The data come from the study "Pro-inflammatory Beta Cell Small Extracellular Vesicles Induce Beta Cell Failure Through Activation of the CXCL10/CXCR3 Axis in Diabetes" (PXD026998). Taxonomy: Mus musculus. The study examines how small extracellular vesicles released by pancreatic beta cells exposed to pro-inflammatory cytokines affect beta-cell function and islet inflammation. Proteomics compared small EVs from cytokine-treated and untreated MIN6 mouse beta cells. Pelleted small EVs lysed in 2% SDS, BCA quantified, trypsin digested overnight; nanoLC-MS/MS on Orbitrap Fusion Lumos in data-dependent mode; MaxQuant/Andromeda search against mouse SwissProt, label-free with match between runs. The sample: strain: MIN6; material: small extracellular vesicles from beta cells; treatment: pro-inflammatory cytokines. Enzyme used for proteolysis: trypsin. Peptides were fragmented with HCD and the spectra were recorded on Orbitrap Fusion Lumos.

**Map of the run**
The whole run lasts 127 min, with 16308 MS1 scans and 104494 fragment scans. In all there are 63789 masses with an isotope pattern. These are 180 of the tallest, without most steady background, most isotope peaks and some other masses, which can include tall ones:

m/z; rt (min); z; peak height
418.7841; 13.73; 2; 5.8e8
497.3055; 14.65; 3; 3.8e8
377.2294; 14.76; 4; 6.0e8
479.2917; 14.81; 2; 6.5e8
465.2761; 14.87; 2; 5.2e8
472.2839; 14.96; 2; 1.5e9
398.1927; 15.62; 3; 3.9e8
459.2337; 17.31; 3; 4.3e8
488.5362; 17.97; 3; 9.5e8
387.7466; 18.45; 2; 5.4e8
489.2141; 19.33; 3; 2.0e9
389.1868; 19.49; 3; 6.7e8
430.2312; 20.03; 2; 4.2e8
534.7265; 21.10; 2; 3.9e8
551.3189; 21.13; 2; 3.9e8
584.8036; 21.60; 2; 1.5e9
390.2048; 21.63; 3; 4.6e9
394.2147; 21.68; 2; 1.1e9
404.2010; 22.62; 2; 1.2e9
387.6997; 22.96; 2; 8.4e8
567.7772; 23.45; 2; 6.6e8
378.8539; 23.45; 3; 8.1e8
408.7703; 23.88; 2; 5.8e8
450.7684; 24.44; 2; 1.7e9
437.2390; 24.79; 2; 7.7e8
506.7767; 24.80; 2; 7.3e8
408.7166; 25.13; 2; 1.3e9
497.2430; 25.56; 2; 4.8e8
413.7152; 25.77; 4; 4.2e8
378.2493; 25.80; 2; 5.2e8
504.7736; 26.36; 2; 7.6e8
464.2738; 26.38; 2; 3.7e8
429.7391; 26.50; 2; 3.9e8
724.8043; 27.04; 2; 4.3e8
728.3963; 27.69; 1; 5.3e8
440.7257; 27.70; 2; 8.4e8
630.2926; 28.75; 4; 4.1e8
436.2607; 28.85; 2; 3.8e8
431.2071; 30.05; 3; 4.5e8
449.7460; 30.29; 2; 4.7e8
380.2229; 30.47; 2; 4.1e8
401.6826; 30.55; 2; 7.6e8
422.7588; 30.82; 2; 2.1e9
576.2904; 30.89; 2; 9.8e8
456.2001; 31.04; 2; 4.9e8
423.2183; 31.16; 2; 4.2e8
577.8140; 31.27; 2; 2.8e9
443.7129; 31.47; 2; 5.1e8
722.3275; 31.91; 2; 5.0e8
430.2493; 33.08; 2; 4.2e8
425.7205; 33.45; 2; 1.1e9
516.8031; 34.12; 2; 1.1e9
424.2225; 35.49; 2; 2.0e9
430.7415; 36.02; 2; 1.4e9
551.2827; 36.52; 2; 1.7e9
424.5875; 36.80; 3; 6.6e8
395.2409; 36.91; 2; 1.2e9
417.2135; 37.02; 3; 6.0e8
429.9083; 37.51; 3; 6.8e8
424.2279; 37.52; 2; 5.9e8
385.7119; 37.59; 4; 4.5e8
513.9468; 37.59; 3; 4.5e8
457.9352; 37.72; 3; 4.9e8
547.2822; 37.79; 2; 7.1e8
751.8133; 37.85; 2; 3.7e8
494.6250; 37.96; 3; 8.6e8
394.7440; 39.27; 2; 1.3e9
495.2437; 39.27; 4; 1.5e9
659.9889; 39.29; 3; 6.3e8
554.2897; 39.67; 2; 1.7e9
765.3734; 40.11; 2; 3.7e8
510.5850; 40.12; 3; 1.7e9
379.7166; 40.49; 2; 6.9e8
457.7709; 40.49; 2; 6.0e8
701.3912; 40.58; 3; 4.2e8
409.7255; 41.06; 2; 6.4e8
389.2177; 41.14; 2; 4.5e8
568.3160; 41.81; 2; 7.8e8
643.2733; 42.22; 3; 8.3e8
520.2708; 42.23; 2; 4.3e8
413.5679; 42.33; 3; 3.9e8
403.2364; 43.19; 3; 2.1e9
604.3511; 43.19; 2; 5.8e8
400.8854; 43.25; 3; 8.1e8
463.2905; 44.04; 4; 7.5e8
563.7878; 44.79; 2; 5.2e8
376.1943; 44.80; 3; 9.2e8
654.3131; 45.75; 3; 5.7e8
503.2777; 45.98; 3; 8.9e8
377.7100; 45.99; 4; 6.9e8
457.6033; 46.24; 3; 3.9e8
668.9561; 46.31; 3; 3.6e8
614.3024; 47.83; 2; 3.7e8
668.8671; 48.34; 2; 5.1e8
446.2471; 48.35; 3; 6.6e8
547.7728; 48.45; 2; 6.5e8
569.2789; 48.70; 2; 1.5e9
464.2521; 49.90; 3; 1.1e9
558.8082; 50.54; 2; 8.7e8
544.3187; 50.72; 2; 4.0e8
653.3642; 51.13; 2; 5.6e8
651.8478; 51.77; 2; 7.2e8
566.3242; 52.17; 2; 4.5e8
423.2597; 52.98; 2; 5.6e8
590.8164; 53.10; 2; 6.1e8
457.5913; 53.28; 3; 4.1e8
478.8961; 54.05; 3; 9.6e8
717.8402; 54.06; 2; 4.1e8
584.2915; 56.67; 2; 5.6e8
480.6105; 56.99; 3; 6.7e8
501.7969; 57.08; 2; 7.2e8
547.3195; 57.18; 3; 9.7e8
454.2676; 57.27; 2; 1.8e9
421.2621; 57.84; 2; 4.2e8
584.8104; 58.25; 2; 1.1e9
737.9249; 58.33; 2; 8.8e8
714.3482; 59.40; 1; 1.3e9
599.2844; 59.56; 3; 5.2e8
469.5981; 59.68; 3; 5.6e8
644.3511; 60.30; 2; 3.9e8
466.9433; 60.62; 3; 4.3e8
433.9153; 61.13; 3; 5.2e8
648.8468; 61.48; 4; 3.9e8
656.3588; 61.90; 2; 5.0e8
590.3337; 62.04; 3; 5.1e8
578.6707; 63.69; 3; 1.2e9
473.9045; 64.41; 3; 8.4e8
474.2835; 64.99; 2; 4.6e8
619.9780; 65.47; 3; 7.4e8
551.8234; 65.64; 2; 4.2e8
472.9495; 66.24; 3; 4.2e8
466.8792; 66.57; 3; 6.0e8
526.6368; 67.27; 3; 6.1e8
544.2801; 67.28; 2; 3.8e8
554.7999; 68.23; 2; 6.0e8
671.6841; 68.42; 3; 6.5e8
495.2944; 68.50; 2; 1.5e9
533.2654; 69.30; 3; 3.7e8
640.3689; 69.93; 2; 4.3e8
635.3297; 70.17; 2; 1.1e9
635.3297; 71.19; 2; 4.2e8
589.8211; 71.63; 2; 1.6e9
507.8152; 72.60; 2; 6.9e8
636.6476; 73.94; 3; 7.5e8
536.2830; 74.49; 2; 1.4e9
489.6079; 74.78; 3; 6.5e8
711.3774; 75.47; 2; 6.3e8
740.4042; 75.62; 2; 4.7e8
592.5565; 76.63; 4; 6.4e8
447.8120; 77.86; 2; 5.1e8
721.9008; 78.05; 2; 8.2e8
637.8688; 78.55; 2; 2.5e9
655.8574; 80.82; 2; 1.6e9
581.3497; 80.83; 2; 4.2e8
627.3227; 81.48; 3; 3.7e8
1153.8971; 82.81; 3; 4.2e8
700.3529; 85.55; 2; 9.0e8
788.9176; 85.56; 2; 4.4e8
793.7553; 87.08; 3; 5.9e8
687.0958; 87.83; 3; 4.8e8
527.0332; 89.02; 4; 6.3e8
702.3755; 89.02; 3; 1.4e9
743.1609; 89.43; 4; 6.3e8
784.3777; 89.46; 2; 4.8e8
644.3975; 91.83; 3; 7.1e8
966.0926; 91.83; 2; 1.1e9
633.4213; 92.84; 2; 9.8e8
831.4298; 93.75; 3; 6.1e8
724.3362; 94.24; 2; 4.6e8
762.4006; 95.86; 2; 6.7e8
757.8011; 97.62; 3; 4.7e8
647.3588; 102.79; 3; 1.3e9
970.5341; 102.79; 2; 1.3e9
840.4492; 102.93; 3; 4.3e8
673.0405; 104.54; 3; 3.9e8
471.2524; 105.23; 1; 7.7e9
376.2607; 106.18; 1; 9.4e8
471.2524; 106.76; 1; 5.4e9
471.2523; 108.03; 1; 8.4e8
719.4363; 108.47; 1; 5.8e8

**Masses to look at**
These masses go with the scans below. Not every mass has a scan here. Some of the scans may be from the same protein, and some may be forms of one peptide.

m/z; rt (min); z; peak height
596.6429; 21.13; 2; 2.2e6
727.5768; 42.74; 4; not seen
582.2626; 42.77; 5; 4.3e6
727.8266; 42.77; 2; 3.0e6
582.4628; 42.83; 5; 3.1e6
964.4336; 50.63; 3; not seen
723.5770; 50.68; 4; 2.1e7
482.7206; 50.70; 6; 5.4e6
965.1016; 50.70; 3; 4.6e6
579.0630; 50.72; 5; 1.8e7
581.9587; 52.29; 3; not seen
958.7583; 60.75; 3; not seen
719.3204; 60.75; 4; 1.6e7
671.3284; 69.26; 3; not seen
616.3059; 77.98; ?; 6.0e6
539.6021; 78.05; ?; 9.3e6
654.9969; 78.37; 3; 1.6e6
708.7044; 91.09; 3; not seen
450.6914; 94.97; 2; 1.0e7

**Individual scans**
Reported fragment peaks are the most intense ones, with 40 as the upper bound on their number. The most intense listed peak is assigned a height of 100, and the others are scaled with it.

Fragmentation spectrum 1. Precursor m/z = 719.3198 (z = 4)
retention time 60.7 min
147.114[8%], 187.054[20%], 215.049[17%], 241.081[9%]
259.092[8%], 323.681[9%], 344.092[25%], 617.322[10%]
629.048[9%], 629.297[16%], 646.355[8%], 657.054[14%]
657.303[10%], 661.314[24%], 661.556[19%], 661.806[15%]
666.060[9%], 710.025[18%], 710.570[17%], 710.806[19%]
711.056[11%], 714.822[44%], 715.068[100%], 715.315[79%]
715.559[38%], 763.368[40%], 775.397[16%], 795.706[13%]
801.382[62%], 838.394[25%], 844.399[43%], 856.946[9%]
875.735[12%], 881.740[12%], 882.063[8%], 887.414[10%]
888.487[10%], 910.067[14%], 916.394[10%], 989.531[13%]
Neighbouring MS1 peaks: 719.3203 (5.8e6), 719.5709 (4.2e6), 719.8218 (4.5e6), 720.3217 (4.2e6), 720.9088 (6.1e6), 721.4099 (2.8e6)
Assignment: C(pyrocam)AEENC(cam)FMHHTEKEVTLEDRLDK
Match confidence: 0.75
Matched peaks: 147.11 -> y(1) | 187.05 -> a(2) | 215.05 -> b(2) | 241.08 -> int. EE-H2O | 259.09 -> int. EE | 323.68 -> y(5)(2+) | 344.09 -> b(3) | 617.32 -> y(15)(3+) | 646.36 -> y(5) | 710.03 -> y(17)(3+) | 714.82 -> parent-H2O(4+) | 715.07 -> parent-NH3(4+) | 715.32 -> parent-NH3(4+) isotope | 763.37 -> y(18)(3+) | 775.40 -> y(6) | 801.38 -> y(19)(3+) | 844.40 -> y(20)(3+) | 856.95 -> y(14)(2+) | 887.41 -> y(21)(3+) | 888.49 -> y(7) | 910.07 -> b(22)(3+) | 989.53 -> y(8)

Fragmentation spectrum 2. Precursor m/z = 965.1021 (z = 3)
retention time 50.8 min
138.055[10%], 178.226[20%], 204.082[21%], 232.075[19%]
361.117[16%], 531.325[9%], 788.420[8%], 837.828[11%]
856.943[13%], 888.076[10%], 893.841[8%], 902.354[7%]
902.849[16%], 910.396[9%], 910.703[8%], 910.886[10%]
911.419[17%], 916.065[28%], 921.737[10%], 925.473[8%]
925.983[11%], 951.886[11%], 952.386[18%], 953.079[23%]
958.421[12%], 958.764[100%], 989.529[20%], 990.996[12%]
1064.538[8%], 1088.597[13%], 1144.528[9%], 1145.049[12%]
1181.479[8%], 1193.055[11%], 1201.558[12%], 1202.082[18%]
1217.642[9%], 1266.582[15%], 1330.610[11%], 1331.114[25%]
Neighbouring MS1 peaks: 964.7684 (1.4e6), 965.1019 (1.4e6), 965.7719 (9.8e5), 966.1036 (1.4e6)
Assignment: C(cam)AEENC(cam)FMHHTEKEVTLEDRLDK via the M+2 peak
Match confidence: 0.99
Matched peaks: 204.08 -> a(2) | 232.08 -> b(2) | 361.12 -> b(3) | 531.33 -> y(4) | 788.42 -> y(13)(2+) | 837.83 -> b(13)(2+) | 856.94 -> y(14)(2+) | 893.84 -> b(14)-NH3(2+) | 902.35 -> b(14)(2+) | 902.85 -> b(14)(2+) isotope | 925.47 -> y(15)(2+) | 925.98 -> y(15)(2+) isotope | 951.89 -> b(15)(2+) | 952.39 -> b(15)(2+) isotope | 958.42 -> parent-H2O(3+) | 958.76 -> parent-NH3(3+) | 989.53 -> y(8) | 991.00 -> y(16)(2+) | 1064.54 -> y(17)(2+) | 1088.60 -> y(9) | 1193.06 -> y(19)-NH3(2+) | 1201.56 -> y(19)(2+) | 1217.64 -> y(10) | 1330.61 -> y(21)(2+) | 1331.11 -> y(21)(2+) isotope

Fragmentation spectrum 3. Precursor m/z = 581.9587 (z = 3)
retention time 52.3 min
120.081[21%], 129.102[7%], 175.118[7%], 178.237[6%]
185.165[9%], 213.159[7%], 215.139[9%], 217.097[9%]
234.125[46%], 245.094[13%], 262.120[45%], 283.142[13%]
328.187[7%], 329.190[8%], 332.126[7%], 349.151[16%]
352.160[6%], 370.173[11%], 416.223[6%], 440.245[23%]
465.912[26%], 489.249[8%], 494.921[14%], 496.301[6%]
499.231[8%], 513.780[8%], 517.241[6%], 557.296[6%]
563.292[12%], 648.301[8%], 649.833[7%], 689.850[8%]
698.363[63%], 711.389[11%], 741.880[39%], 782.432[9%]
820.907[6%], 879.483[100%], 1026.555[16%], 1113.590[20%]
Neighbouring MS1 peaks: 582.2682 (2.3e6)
Assignment: NFSPGQSFPASQAHLR
Match confidence: 0.99
Matched peaks: 120.08 -> immonium F | 175.12 -> y(1) | 234.13 -> a(2) | 245.09 -> b(2)-NH3 | 262.12 -> b(2) | 283.14 -> int. PGQ | 332.13 -> b(3)-NH3 | 349.15 -> b(3) | 370.17 -> int. SPGQ | 440.25 -> y(8)(2+) | 465.91 -> y(13)(3+) | 494.92 -> y(14)(3+) | 496.30 -> y(4) | 513.78 -> y(9)(2+) | 517.24 -> int. PGQSF | 557.30 -> y(10)(2+) | 649.83 -> y(12)(2+) | 689.85 -> y(13)-NH3(2+) | 698.36 -> y(13)(2+) | 711.39 -> y(6) | 741.88 -> y(14)(2+) | 782.43 -> y(7) | 879.48 -> y(8) | 1026.56 -> y(9) | 1113.59 -> y(10)

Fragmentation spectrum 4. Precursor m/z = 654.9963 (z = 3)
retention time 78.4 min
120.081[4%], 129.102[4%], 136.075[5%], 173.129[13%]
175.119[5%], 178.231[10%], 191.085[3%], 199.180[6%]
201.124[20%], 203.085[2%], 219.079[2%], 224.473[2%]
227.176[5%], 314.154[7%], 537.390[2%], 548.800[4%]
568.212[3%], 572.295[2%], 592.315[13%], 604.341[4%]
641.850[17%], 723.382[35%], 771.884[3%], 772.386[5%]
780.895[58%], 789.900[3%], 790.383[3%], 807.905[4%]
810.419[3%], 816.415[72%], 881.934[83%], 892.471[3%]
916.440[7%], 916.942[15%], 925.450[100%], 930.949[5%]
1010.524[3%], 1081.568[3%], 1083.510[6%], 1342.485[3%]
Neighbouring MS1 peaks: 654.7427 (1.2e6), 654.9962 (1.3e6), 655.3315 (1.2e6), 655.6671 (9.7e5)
Assignment: ISMADYVSGELEHVTRR
Match confidence: 0.99
From: ATP-dependent 6-phosphofructokinase, liver type (Pfkl, P12382)
Matched peaks: 136.08 -> immonium Y | 173.13 -> a(2) | 175.12 -> y(1) | 191.09 -> int. SM-CO | 201.12 -> b(2) | 203.09 -> int. MA | 219.08 -> int. SM | 314.15 -> b(3)-H2O | 548.80 -> y(9)(2+) | 592.32 -> y(10)(2+) | 641.85 -> y(11)(2+) | 723.38 -> y(12)(2+) | 771.88 -> y(13)-H2O(2+) | 772.39 -> y(13)-NH3(2+) | 780.90 -> y(13)(2+) | 807.91 -> y(14)-NH3(2+) | 816.42 -> y(14)(2+) | 881.93 -> y(15)(2+) | 916.44 -> y(16)-H2O(2+) | 916.94 -> y(16)-NH3(2+) | 925.45 -> y(16)(2+)

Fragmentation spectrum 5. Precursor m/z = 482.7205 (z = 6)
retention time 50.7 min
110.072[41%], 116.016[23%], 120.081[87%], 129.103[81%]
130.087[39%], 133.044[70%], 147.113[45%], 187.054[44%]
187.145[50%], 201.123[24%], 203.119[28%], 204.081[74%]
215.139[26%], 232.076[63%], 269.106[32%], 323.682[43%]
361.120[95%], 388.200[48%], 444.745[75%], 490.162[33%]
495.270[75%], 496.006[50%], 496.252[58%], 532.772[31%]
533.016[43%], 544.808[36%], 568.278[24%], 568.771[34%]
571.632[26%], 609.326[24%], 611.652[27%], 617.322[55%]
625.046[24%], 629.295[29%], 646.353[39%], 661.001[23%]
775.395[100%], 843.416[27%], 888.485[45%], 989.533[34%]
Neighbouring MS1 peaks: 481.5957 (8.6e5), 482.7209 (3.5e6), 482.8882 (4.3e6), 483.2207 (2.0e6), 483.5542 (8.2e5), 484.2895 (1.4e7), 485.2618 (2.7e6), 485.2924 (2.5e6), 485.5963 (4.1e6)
Assignment: C(cam)AEENC(cam)FMHHTEKEVTLEDRLDK
Match confidence: 0.99
Matched peaks: 110.07 -> immonium H | 120.08 -> immonium F | 129.10 -> y(1)-H2O | 130.09 -> y(1)-NH3 | 133.04 -> a(1) | 147.11 -> y(1) | 187.15 -> int. TL-CO | 201.12 -> int. VT | 204.08 -> a(2) | 215.14 -> int. TL | 232.08 -> b(2) | 269.11 -> int. MH | 323.68 -> y(5)(2+) | 361.12 -> b(3) | 388.20 -> y(6)(2+) | 444.75 -> y(7)(2+) | 490.16 -> b(4) | 495.27 -> y(8)(2+) | 496.25 -> int. HTEK | 544.81 -> y(9)(2+) | 571.63 -> y(14)(3+) | 609.33 -> y(10)(2+) | 617.32 -> y(15)(3+) | 646.35 -> y(5) | 661.00 -> y(16)(3+) | 775.40 -> y(6) | 888.49 -> y(7) | 989.53 -> y(8)

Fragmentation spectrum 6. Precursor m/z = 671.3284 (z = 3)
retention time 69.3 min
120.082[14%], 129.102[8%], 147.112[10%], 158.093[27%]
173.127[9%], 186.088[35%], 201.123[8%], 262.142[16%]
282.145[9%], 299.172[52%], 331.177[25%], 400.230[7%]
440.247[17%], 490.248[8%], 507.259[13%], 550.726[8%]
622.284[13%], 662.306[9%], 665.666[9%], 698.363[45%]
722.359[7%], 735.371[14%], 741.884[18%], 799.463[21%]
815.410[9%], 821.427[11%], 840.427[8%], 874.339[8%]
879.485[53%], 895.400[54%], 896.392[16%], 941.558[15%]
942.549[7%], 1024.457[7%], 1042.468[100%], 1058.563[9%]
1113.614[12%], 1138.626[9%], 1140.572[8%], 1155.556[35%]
Assignment: GHRIEEVPELPLVVEDK plus an iron(III) ion in place of three protons (+52.911 Da), site not determined
Match confidence: 0.40
From: Large ribosomal subunit protein uL4 (Rpl4, Q9D8E6), if the peptide is right
Matched peaks: 129.10 -> y(1)-H2O | 147.11 -> y(1) | 262.14 -> y(2) | 400.23 -> y(7)(2+) | 490.25 -> y(4) | 550.73 -> b(9)(2+) | 799.46 -> y(7) | 874.34 -> b(7) | 1138.63 -> y(10)

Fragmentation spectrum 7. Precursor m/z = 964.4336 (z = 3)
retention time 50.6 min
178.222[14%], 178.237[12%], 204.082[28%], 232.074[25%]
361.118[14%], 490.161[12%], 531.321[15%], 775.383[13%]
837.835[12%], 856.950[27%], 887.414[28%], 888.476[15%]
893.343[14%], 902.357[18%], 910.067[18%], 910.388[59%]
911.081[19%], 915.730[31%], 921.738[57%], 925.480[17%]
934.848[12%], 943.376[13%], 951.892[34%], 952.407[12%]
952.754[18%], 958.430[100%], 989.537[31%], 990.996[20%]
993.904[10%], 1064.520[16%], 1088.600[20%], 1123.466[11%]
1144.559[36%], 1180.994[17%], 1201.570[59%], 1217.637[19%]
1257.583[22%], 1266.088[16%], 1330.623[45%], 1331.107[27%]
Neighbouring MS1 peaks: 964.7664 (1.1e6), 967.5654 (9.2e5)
Same neutral mass as scan 5, in a different charge state and at about the same time. The peaks in common include scan 5's b(2), b(3), b(4), y(6), y(7) and y(8).
Assignment: C(cam)AEENC(cam)FMHHTEKEVTLEDRLDK
Match confidence: 0.99
Matched peaks: 204.08 -> a(2) | 232.07 -> b(2) | 361.12 -> b(3) | 490.16 -> b(4) | 531.32 -> y(4) | 775.38 -> y(6) | 837.84 -> b(13)(2+) | 856.95 -> y(14)(2+) | 887.41 -> y(21)(3+) | 888.48 -> y(7) | 893.34 -> b(14)-H2O(2+) | 902.36 -> b(14)(2+) | 925.48 -> y(15)(2+) | 943.38 -> b(15)-NH3(2+) | 951.89 -> b(15)(2+) | 958.43 -> parent-H2O(3+) | 989.54 -> y(8) | 991.00 -> y(16)(2+) | 993.90 -> b(16)-NH3(2+) | 1064.52 -> y(17)(2+) | 1088.60 -> y(9) | 1123.47 -> b(18)(2+) | 1144.56 -> y(18)(2+) | 1180.99 -> b(19)(2+) | 1201.57 -> y(19)(2+) | 1217.64 -> y(10) | 1257.58 -> y(20)-NH3(2+) | 1266.09 -> y(20)(2+) | 1330.62 -> y(21)(2+)

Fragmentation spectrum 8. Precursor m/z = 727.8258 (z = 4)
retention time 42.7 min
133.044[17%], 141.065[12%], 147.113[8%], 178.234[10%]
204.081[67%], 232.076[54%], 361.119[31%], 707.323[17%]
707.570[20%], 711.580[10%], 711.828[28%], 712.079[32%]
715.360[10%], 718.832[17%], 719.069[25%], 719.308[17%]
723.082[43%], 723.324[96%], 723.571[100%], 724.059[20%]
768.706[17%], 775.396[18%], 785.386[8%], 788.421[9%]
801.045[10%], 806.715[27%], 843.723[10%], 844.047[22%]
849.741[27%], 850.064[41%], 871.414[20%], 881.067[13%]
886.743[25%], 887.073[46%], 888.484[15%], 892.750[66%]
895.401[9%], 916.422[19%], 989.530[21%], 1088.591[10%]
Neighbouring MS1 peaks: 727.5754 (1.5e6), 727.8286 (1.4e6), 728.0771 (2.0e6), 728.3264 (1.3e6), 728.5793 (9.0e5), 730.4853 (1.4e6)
Assignment: C(cam)AEENC(cam)FM(ox)HHTEKEVTLEDRLDK via the M+1 peak
Match confidence: 0.95
Matched peaks: 133.04 -> a(1) | 147.11 -> y(1) | 204.08 -> a(2) | 232.08 -> b(2) | 361.12 -> b(3) | 711.58 -> parent-CH4SO(4+) | 711.83 -> parent-CH4SO(4+) isotope | 712.08 -> parent-CH4SO(4+) 2nd isotope | 715.36 -> y(17)(3+) | 723.08 -> parent-H2O(4+) | 723.32 -> parent-NH3(4+) | 723.57 -> parent-NH3(4+) isotope | 768.71 -> y(18)(3+) | 775.40 -> y(6) | 788.42 -> y(13)(2+) | 806.72 -> y(19)(3+) | 849.74 -> y(20)(3+) | 888.48 -> y(7) | 892.75 -> y(21)(3+) | 916.42 -> y(22)(3+) | 989.53 -> y(8) | 1088.59 -> y(9)

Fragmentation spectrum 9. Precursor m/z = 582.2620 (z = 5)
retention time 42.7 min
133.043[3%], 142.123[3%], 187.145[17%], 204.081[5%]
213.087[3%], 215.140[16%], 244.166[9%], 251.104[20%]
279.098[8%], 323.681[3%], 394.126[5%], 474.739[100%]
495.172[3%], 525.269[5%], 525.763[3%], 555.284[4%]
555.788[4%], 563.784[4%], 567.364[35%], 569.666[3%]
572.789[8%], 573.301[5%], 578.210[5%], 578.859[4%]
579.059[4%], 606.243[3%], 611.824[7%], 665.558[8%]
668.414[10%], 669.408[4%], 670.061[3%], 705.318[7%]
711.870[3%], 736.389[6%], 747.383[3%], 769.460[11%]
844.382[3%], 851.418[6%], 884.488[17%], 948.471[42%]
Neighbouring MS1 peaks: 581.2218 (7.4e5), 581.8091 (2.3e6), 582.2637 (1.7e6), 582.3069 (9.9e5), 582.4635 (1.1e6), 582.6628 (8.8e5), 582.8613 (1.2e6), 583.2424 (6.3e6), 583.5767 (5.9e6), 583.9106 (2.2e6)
Assignment: C(cam)AEENC(cam)FM(ox)HHTEKEVTLEDRLDK
Match confidence: 0.60
Matched peaks: 133.04 -> a(1) | 204.08 -> a(2) | 323.68 -> y(5)(2+) | 578.86 -> parent-NH3(5+) | 579.06 -> parent-NH3(5+) isotope
Looks chimeric with: DYDTTPPVVR (2+, m/z 581.79): 279.10 -> b(2) | 394.13 -> b(3) | 495.17 -> b(4) | 567.36 -> y(5) | 769.46 -> y(7) | 884.49 -> y(8)

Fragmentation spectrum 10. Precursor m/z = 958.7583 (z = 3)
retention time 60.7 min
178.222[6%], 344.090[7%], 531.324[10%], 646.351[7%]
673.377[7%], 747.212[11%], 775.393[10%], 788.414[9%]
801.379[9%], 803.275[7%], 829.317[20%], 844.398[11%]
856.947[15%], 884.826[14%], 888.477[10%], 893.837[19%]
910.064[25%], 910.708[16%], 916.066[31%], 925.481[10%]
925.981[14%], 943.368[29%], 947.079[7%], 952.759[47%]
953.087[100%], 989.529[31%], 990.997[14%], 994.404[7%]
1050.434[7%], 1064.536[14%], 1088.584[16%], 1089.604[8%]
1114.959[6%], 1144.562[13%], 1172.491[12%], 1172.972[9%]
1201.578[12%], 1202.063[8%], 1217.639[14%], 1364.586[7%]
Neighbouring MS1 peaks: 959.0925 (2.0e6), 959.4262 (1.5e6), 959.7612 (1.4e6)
Relative to scan 7, this peptide measures about 17.03 Da lighter. The peaks in common include scan 7's y(9), y(10), y(14)(2+), y(15)(2+), y(16)(2+), y(17)(2+), y(18)(2+) and y(19)(2+). Shifted by that mass, divided by the ion's charge: that scan's b(3) to 344.09, b(13)(2+) to 829.32, b(14)(2+) to 893.84, b(15)(2+) to 943.37, b(18)(2+) to 1114.96.
Assignment: C(pyrocam)AEENC(cam)FMHHTEKEVTLEDRLDK
Match confidence: 0.70
Matched peaks: 344.09 -> b(3) | 531.32 -> y(4) | 646.35 -> y(5) | 673.38 -> y(11)(2+) | 747.21 -> b(6) | 775.39 -> y(6) | 788.41 -> y(13)(2+) | 829.32 -> b(13)(2+) | 844.40 -> y(20)(3+) | 856.95 -> y(14)(2+) | 884.83 -> b(14)-H2O(2+) | 888.48 -> y(7) | 893.84 -> b(14)(2+) | 925.48 -> y(15)(2+) | 925.98 -> y(15)(2+) isotope | 943.37 -> b(15)(2+) | 952.76 -> parent-H2O(3+) | 953.09 -> parent-NH3(3+) | 989.53 -> y(8) | 991.00 -> y(16)(2+) | 1050.43 -> b(17)(2+) | 1064.54 -> y(17)(2+) | 1088.58 -> y(9) | 1114.96 -> b(18)(2+) | 1144.56 -> y(18)(2+) | 1172.49 -> b(19)(2+) | 1201.58 -> y(19)(2+) | 1217.64 -> y(10) | 1364.59 -> b(22)(2+)

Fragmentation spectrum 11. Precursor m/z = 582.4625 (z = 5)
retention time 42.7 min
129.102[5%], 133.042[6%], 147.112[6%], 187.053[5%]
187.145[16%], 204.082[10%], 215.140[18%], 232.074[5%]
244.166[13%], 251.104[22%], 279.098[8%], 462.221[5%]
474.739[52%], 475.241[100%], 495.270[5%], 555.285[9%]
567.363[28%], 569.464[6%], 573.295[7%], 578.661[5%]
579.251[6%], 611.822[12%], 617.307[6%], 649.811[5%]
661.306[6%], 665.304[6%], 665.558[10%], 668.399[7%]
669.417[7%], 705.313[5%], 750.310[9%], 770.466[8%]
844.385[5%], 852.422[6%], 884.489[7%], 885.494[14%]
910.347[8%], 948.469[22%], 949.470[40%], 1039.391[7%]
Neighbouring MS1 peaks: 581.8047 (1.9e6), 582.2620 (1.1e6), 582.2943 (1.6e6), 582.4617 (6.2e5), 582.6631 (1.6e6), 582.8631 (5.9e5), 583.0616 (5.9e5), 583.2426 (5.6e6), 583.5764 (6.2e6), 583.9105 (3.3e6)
Assignment: C(cam)AEENC(cam)FM(ox)HHTEKEVTLEDRLDK via the M+1 peak
Match confidence: 0.50
Matched peaks: 129.10 -> y(1)-H2O | 133.04 -> a(1) | 147.11 -> y(1) | 204.08 -> a(2) | 232.07 -> b(2) | 495.27 -> y(8)(2+) | 578.66 -> parent-H2O(5+) | 617.31 -> y(15)(3+) | 910.35 -> b(14)(2+)

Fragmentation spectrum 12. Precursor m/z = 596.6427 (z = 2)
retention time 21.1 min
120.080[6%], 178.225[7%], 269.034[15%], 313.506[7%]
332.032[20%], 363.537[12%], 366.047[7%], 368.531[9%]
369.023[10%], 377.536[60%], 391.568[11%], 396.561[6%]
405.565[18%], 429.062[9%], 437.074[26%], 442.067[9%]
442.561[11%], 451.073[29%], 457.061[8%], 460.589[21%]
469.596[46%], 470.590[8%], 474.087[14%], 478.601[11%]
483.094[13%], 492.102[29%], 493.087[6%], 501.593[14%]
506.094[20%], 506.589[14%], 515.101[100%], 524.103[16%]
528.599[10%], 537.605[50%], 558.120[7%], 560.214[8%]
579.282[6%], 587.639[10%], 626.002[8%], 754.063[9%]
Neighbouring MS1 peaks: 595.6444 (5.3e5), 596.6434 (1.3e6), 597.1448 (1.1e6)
Assignment: unidentified

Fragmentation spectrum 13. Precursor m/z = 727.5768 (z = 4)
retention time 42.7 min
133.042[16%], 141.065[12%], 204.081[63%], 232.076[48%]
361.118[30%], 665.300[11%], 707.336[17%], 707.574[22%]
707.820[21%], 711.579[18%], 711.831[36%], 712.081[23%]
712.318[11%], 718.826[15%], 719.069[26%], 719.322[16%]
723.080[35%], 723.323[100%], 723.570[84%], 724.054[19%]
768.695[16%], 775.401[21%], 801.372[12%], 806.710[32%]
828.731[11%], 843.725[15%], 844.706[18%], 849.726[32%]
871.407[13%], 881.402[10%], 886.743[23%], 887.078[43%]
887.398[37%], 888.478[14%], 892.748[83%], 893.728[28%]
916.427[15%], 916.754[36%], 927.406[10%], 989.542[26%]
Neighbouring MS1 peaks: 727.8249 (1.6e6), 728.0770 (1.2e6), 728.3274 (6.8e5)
Relative to scan 5, this peptide measures about 16.00 Da heavier. The peaks in common include that scan's b(2), b(3), y(6), y(7) and y(8).
Assignment: C(cam)AEENC(cam)FM(ox)HHTEKEVTLEDRLDK
Match confidence: 0.90
Matched peaks: 133.04 -> a(1) | 204.08 -> a(2) | 232.08 -> b(2) | 361.12 -> b(3) | 711.58 -> parent-CH4SO(4+) | 711.83 -> parent-CH4SO(4+) isotope | 712.08 -> parent-CH4SO(4+) 2nd isotope | 723.08 -> parent-H2O(4+) | 723.32 -> parent-NH3(4+) | 723.57 -> parent-NH3(4+) isotope | 768.70 -> y(18)(3+) | 775.40 -> y(6) | 806.71 -> y(19)(3+) | 849.73 -> y(20)(3+) | 888.48 -> y(7) | 892.75 -> y(21)(3+) | 916.43 -> y(22)(3+) | 916.75 -> y(22)(3+) isotope | 989.54 -> y(8)

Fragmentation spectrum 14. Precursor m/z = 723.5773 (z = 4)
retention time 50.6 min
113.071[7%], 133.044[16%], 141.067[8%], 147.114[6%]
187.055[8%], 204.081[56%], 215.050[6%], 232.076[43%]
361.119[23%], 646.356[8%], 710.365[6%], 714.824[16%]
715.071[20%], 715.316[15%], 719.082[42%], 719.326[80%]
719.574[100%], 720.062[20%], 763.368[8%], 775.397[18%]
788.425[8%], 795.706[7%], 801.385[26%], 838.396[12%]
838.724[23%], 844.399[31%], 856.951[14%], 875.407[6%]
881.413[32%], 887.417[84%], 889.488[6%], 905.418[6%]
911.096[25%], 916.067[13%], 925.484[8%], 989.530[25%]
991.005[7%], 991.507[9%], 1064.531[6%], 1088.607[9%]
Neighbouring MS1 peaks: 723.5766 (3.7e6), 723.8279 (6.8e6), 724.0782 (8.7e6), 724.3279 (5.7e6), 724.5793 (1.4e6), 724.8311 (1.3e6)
Same neutral mass as scan 5, at another charge and at about the same time. The peaks in common include scan 5's b(2), b(3), y(1), y(5), y(6) and y(8).
Assignment: C(cam)AEENC(cam)FMHHTEKEVTLEDRLDK
Match confidence: 0.99
Matched peaks: 133.04 -> a(1) | 147.11 -> y(1) | 204.08 -> a(2) | 232.08 -> b(2) | 361.12 -> b(3) | 646.36 -> y(5) | 719.08 -> parent-H2O(4+) | 719.33 -> parent-NH3(4+) | 719.57 -> parent-NH3(4+) isotope | 763.37 -> y(18)(3+) | 775.40 -> y(6) | 788.43 -> y(13)(2+) | 801.39 -> y(19)(3+) | 844.40 -> y(20)(3+) | 856.95 -> y(14)(2+) | 887.42 -> y(21)(3+) | 911.10 -> y(22)(3+) | 925.48 -> y(15)(2+) | 989.53 -> y(8) | 991.01 -> y(16)(2+) | 991.51 -> y(16)(2+) isotope | 1064.53 -> y(17)(2+) | 1088.61 -> y(9)

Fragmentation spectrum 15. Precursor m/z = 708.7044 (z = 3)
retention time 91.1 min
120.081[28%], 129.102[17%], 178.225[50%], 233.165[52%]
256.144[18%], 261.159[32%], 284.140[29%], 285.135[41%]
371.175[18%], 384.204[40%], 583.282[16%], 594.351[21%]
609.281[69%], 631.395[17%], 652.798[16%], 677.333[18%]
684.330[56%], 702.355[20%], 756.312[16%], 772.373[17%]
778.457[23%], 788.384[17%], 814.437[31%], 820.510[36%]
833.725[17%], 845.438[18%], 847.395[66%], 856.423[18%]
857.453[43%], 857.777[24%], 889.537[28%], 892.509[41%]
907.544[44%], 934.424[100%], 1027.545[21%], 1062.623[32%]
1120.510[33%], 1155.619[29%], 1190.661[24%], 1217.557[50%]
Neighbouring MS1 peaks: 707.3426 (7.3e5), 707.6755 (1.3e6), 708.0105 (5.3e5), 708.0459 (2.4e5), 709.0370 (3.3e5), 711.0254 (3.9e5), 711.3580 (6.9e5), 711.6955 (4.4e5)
Assignment: FHVPLLLSPWSYTTYRGS
Match confidence: 0.99
From: 5-hydroxyisourate hydrolase (Urah, Q9CRB3)
Matched peaks: 120.08 -> immonium F | 256.14 -> int. PW-CO | 284.14 -> int. PW | 285.14 -> b(2) | 384.20 -> b(3) | 583.28 -> y(5) | 594.35 -> b(5) | 609.28 -> y(10)(2+) | 652.80 -> y(11)(2+) | 684.33 -> y(6) | 820.51 -> b(7) | 847.40 -> y(7) | 889.54 -> b(8)-H2O | 907.54 -> b(8) | 934.42 -> y(8) | 1120.51 -> y(9) | 1190.66 -> b(10) | 1217.56 -> y(10)

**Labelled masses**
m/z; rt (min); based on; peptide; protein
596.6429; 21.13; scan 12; unknown; -
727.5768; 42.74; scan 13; C(cam)AEENC(cam)FM(ox)HHTEKEVTLEDRLDK; -
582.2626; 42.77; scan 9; C(cam)AEENC(cam)FM(ox)HHTEKEVTLEDRLDK (uncertain); -
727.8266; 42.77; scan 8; C(cam)AEENC(cam)FM(ox)HHTEKEVTLEDRLDK via the M+1 peak; -
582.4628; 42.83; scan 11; C(cam)AEENC(cam)FM(ox)HHTEKEVTLEDRLDK via the M+1 peak (uncertain); -
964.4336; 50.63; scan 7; C(cam)AEENC(cam)FMHHTEKEVTLEDRLDK; -
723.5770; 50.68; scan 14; C(cam)AEENC(cam)FMHHTEKEVTLEDRLDK; -
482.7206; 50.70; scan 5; C(cam)AEENC(cam)FMHHTEKEVTLEDRLDK; -
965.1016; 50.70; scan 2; C(cam)AEENC(cam)FMHHTEKEVTLEDRLDK via the M+2 peak; -
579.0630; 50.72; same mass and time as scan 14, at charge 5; C(cam)AEENC(cam)FMHHTEKEVTLEDRLDK; -
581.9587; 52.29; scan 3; NFSPGQSFPASQAHLR; -
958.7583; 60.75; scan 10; C(pyrocam)AEENC(cam)FMHHTEKEVTLEDRLDK (uncertain); -
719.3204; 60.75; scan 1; C(pyrocam)AEENC(cam)FMHHTEKEVTLEDRLDK (uncertain); -
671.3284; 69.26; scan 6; GHRIEEVPELPLVVEDK with an iron(III) ion in place of three protons (+52.911 Da) (unlocalised) (only a guess); Rpl4, if the peptide is right
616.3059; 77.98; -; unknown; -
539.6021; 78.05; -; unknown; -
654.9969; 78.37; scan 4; ISMADYVSGELEHVTRR; Pfkl
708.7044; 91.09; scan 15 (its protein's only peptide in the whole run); FHVPLLLSPWSYTTYRGS; Urah (rests on one peptide)
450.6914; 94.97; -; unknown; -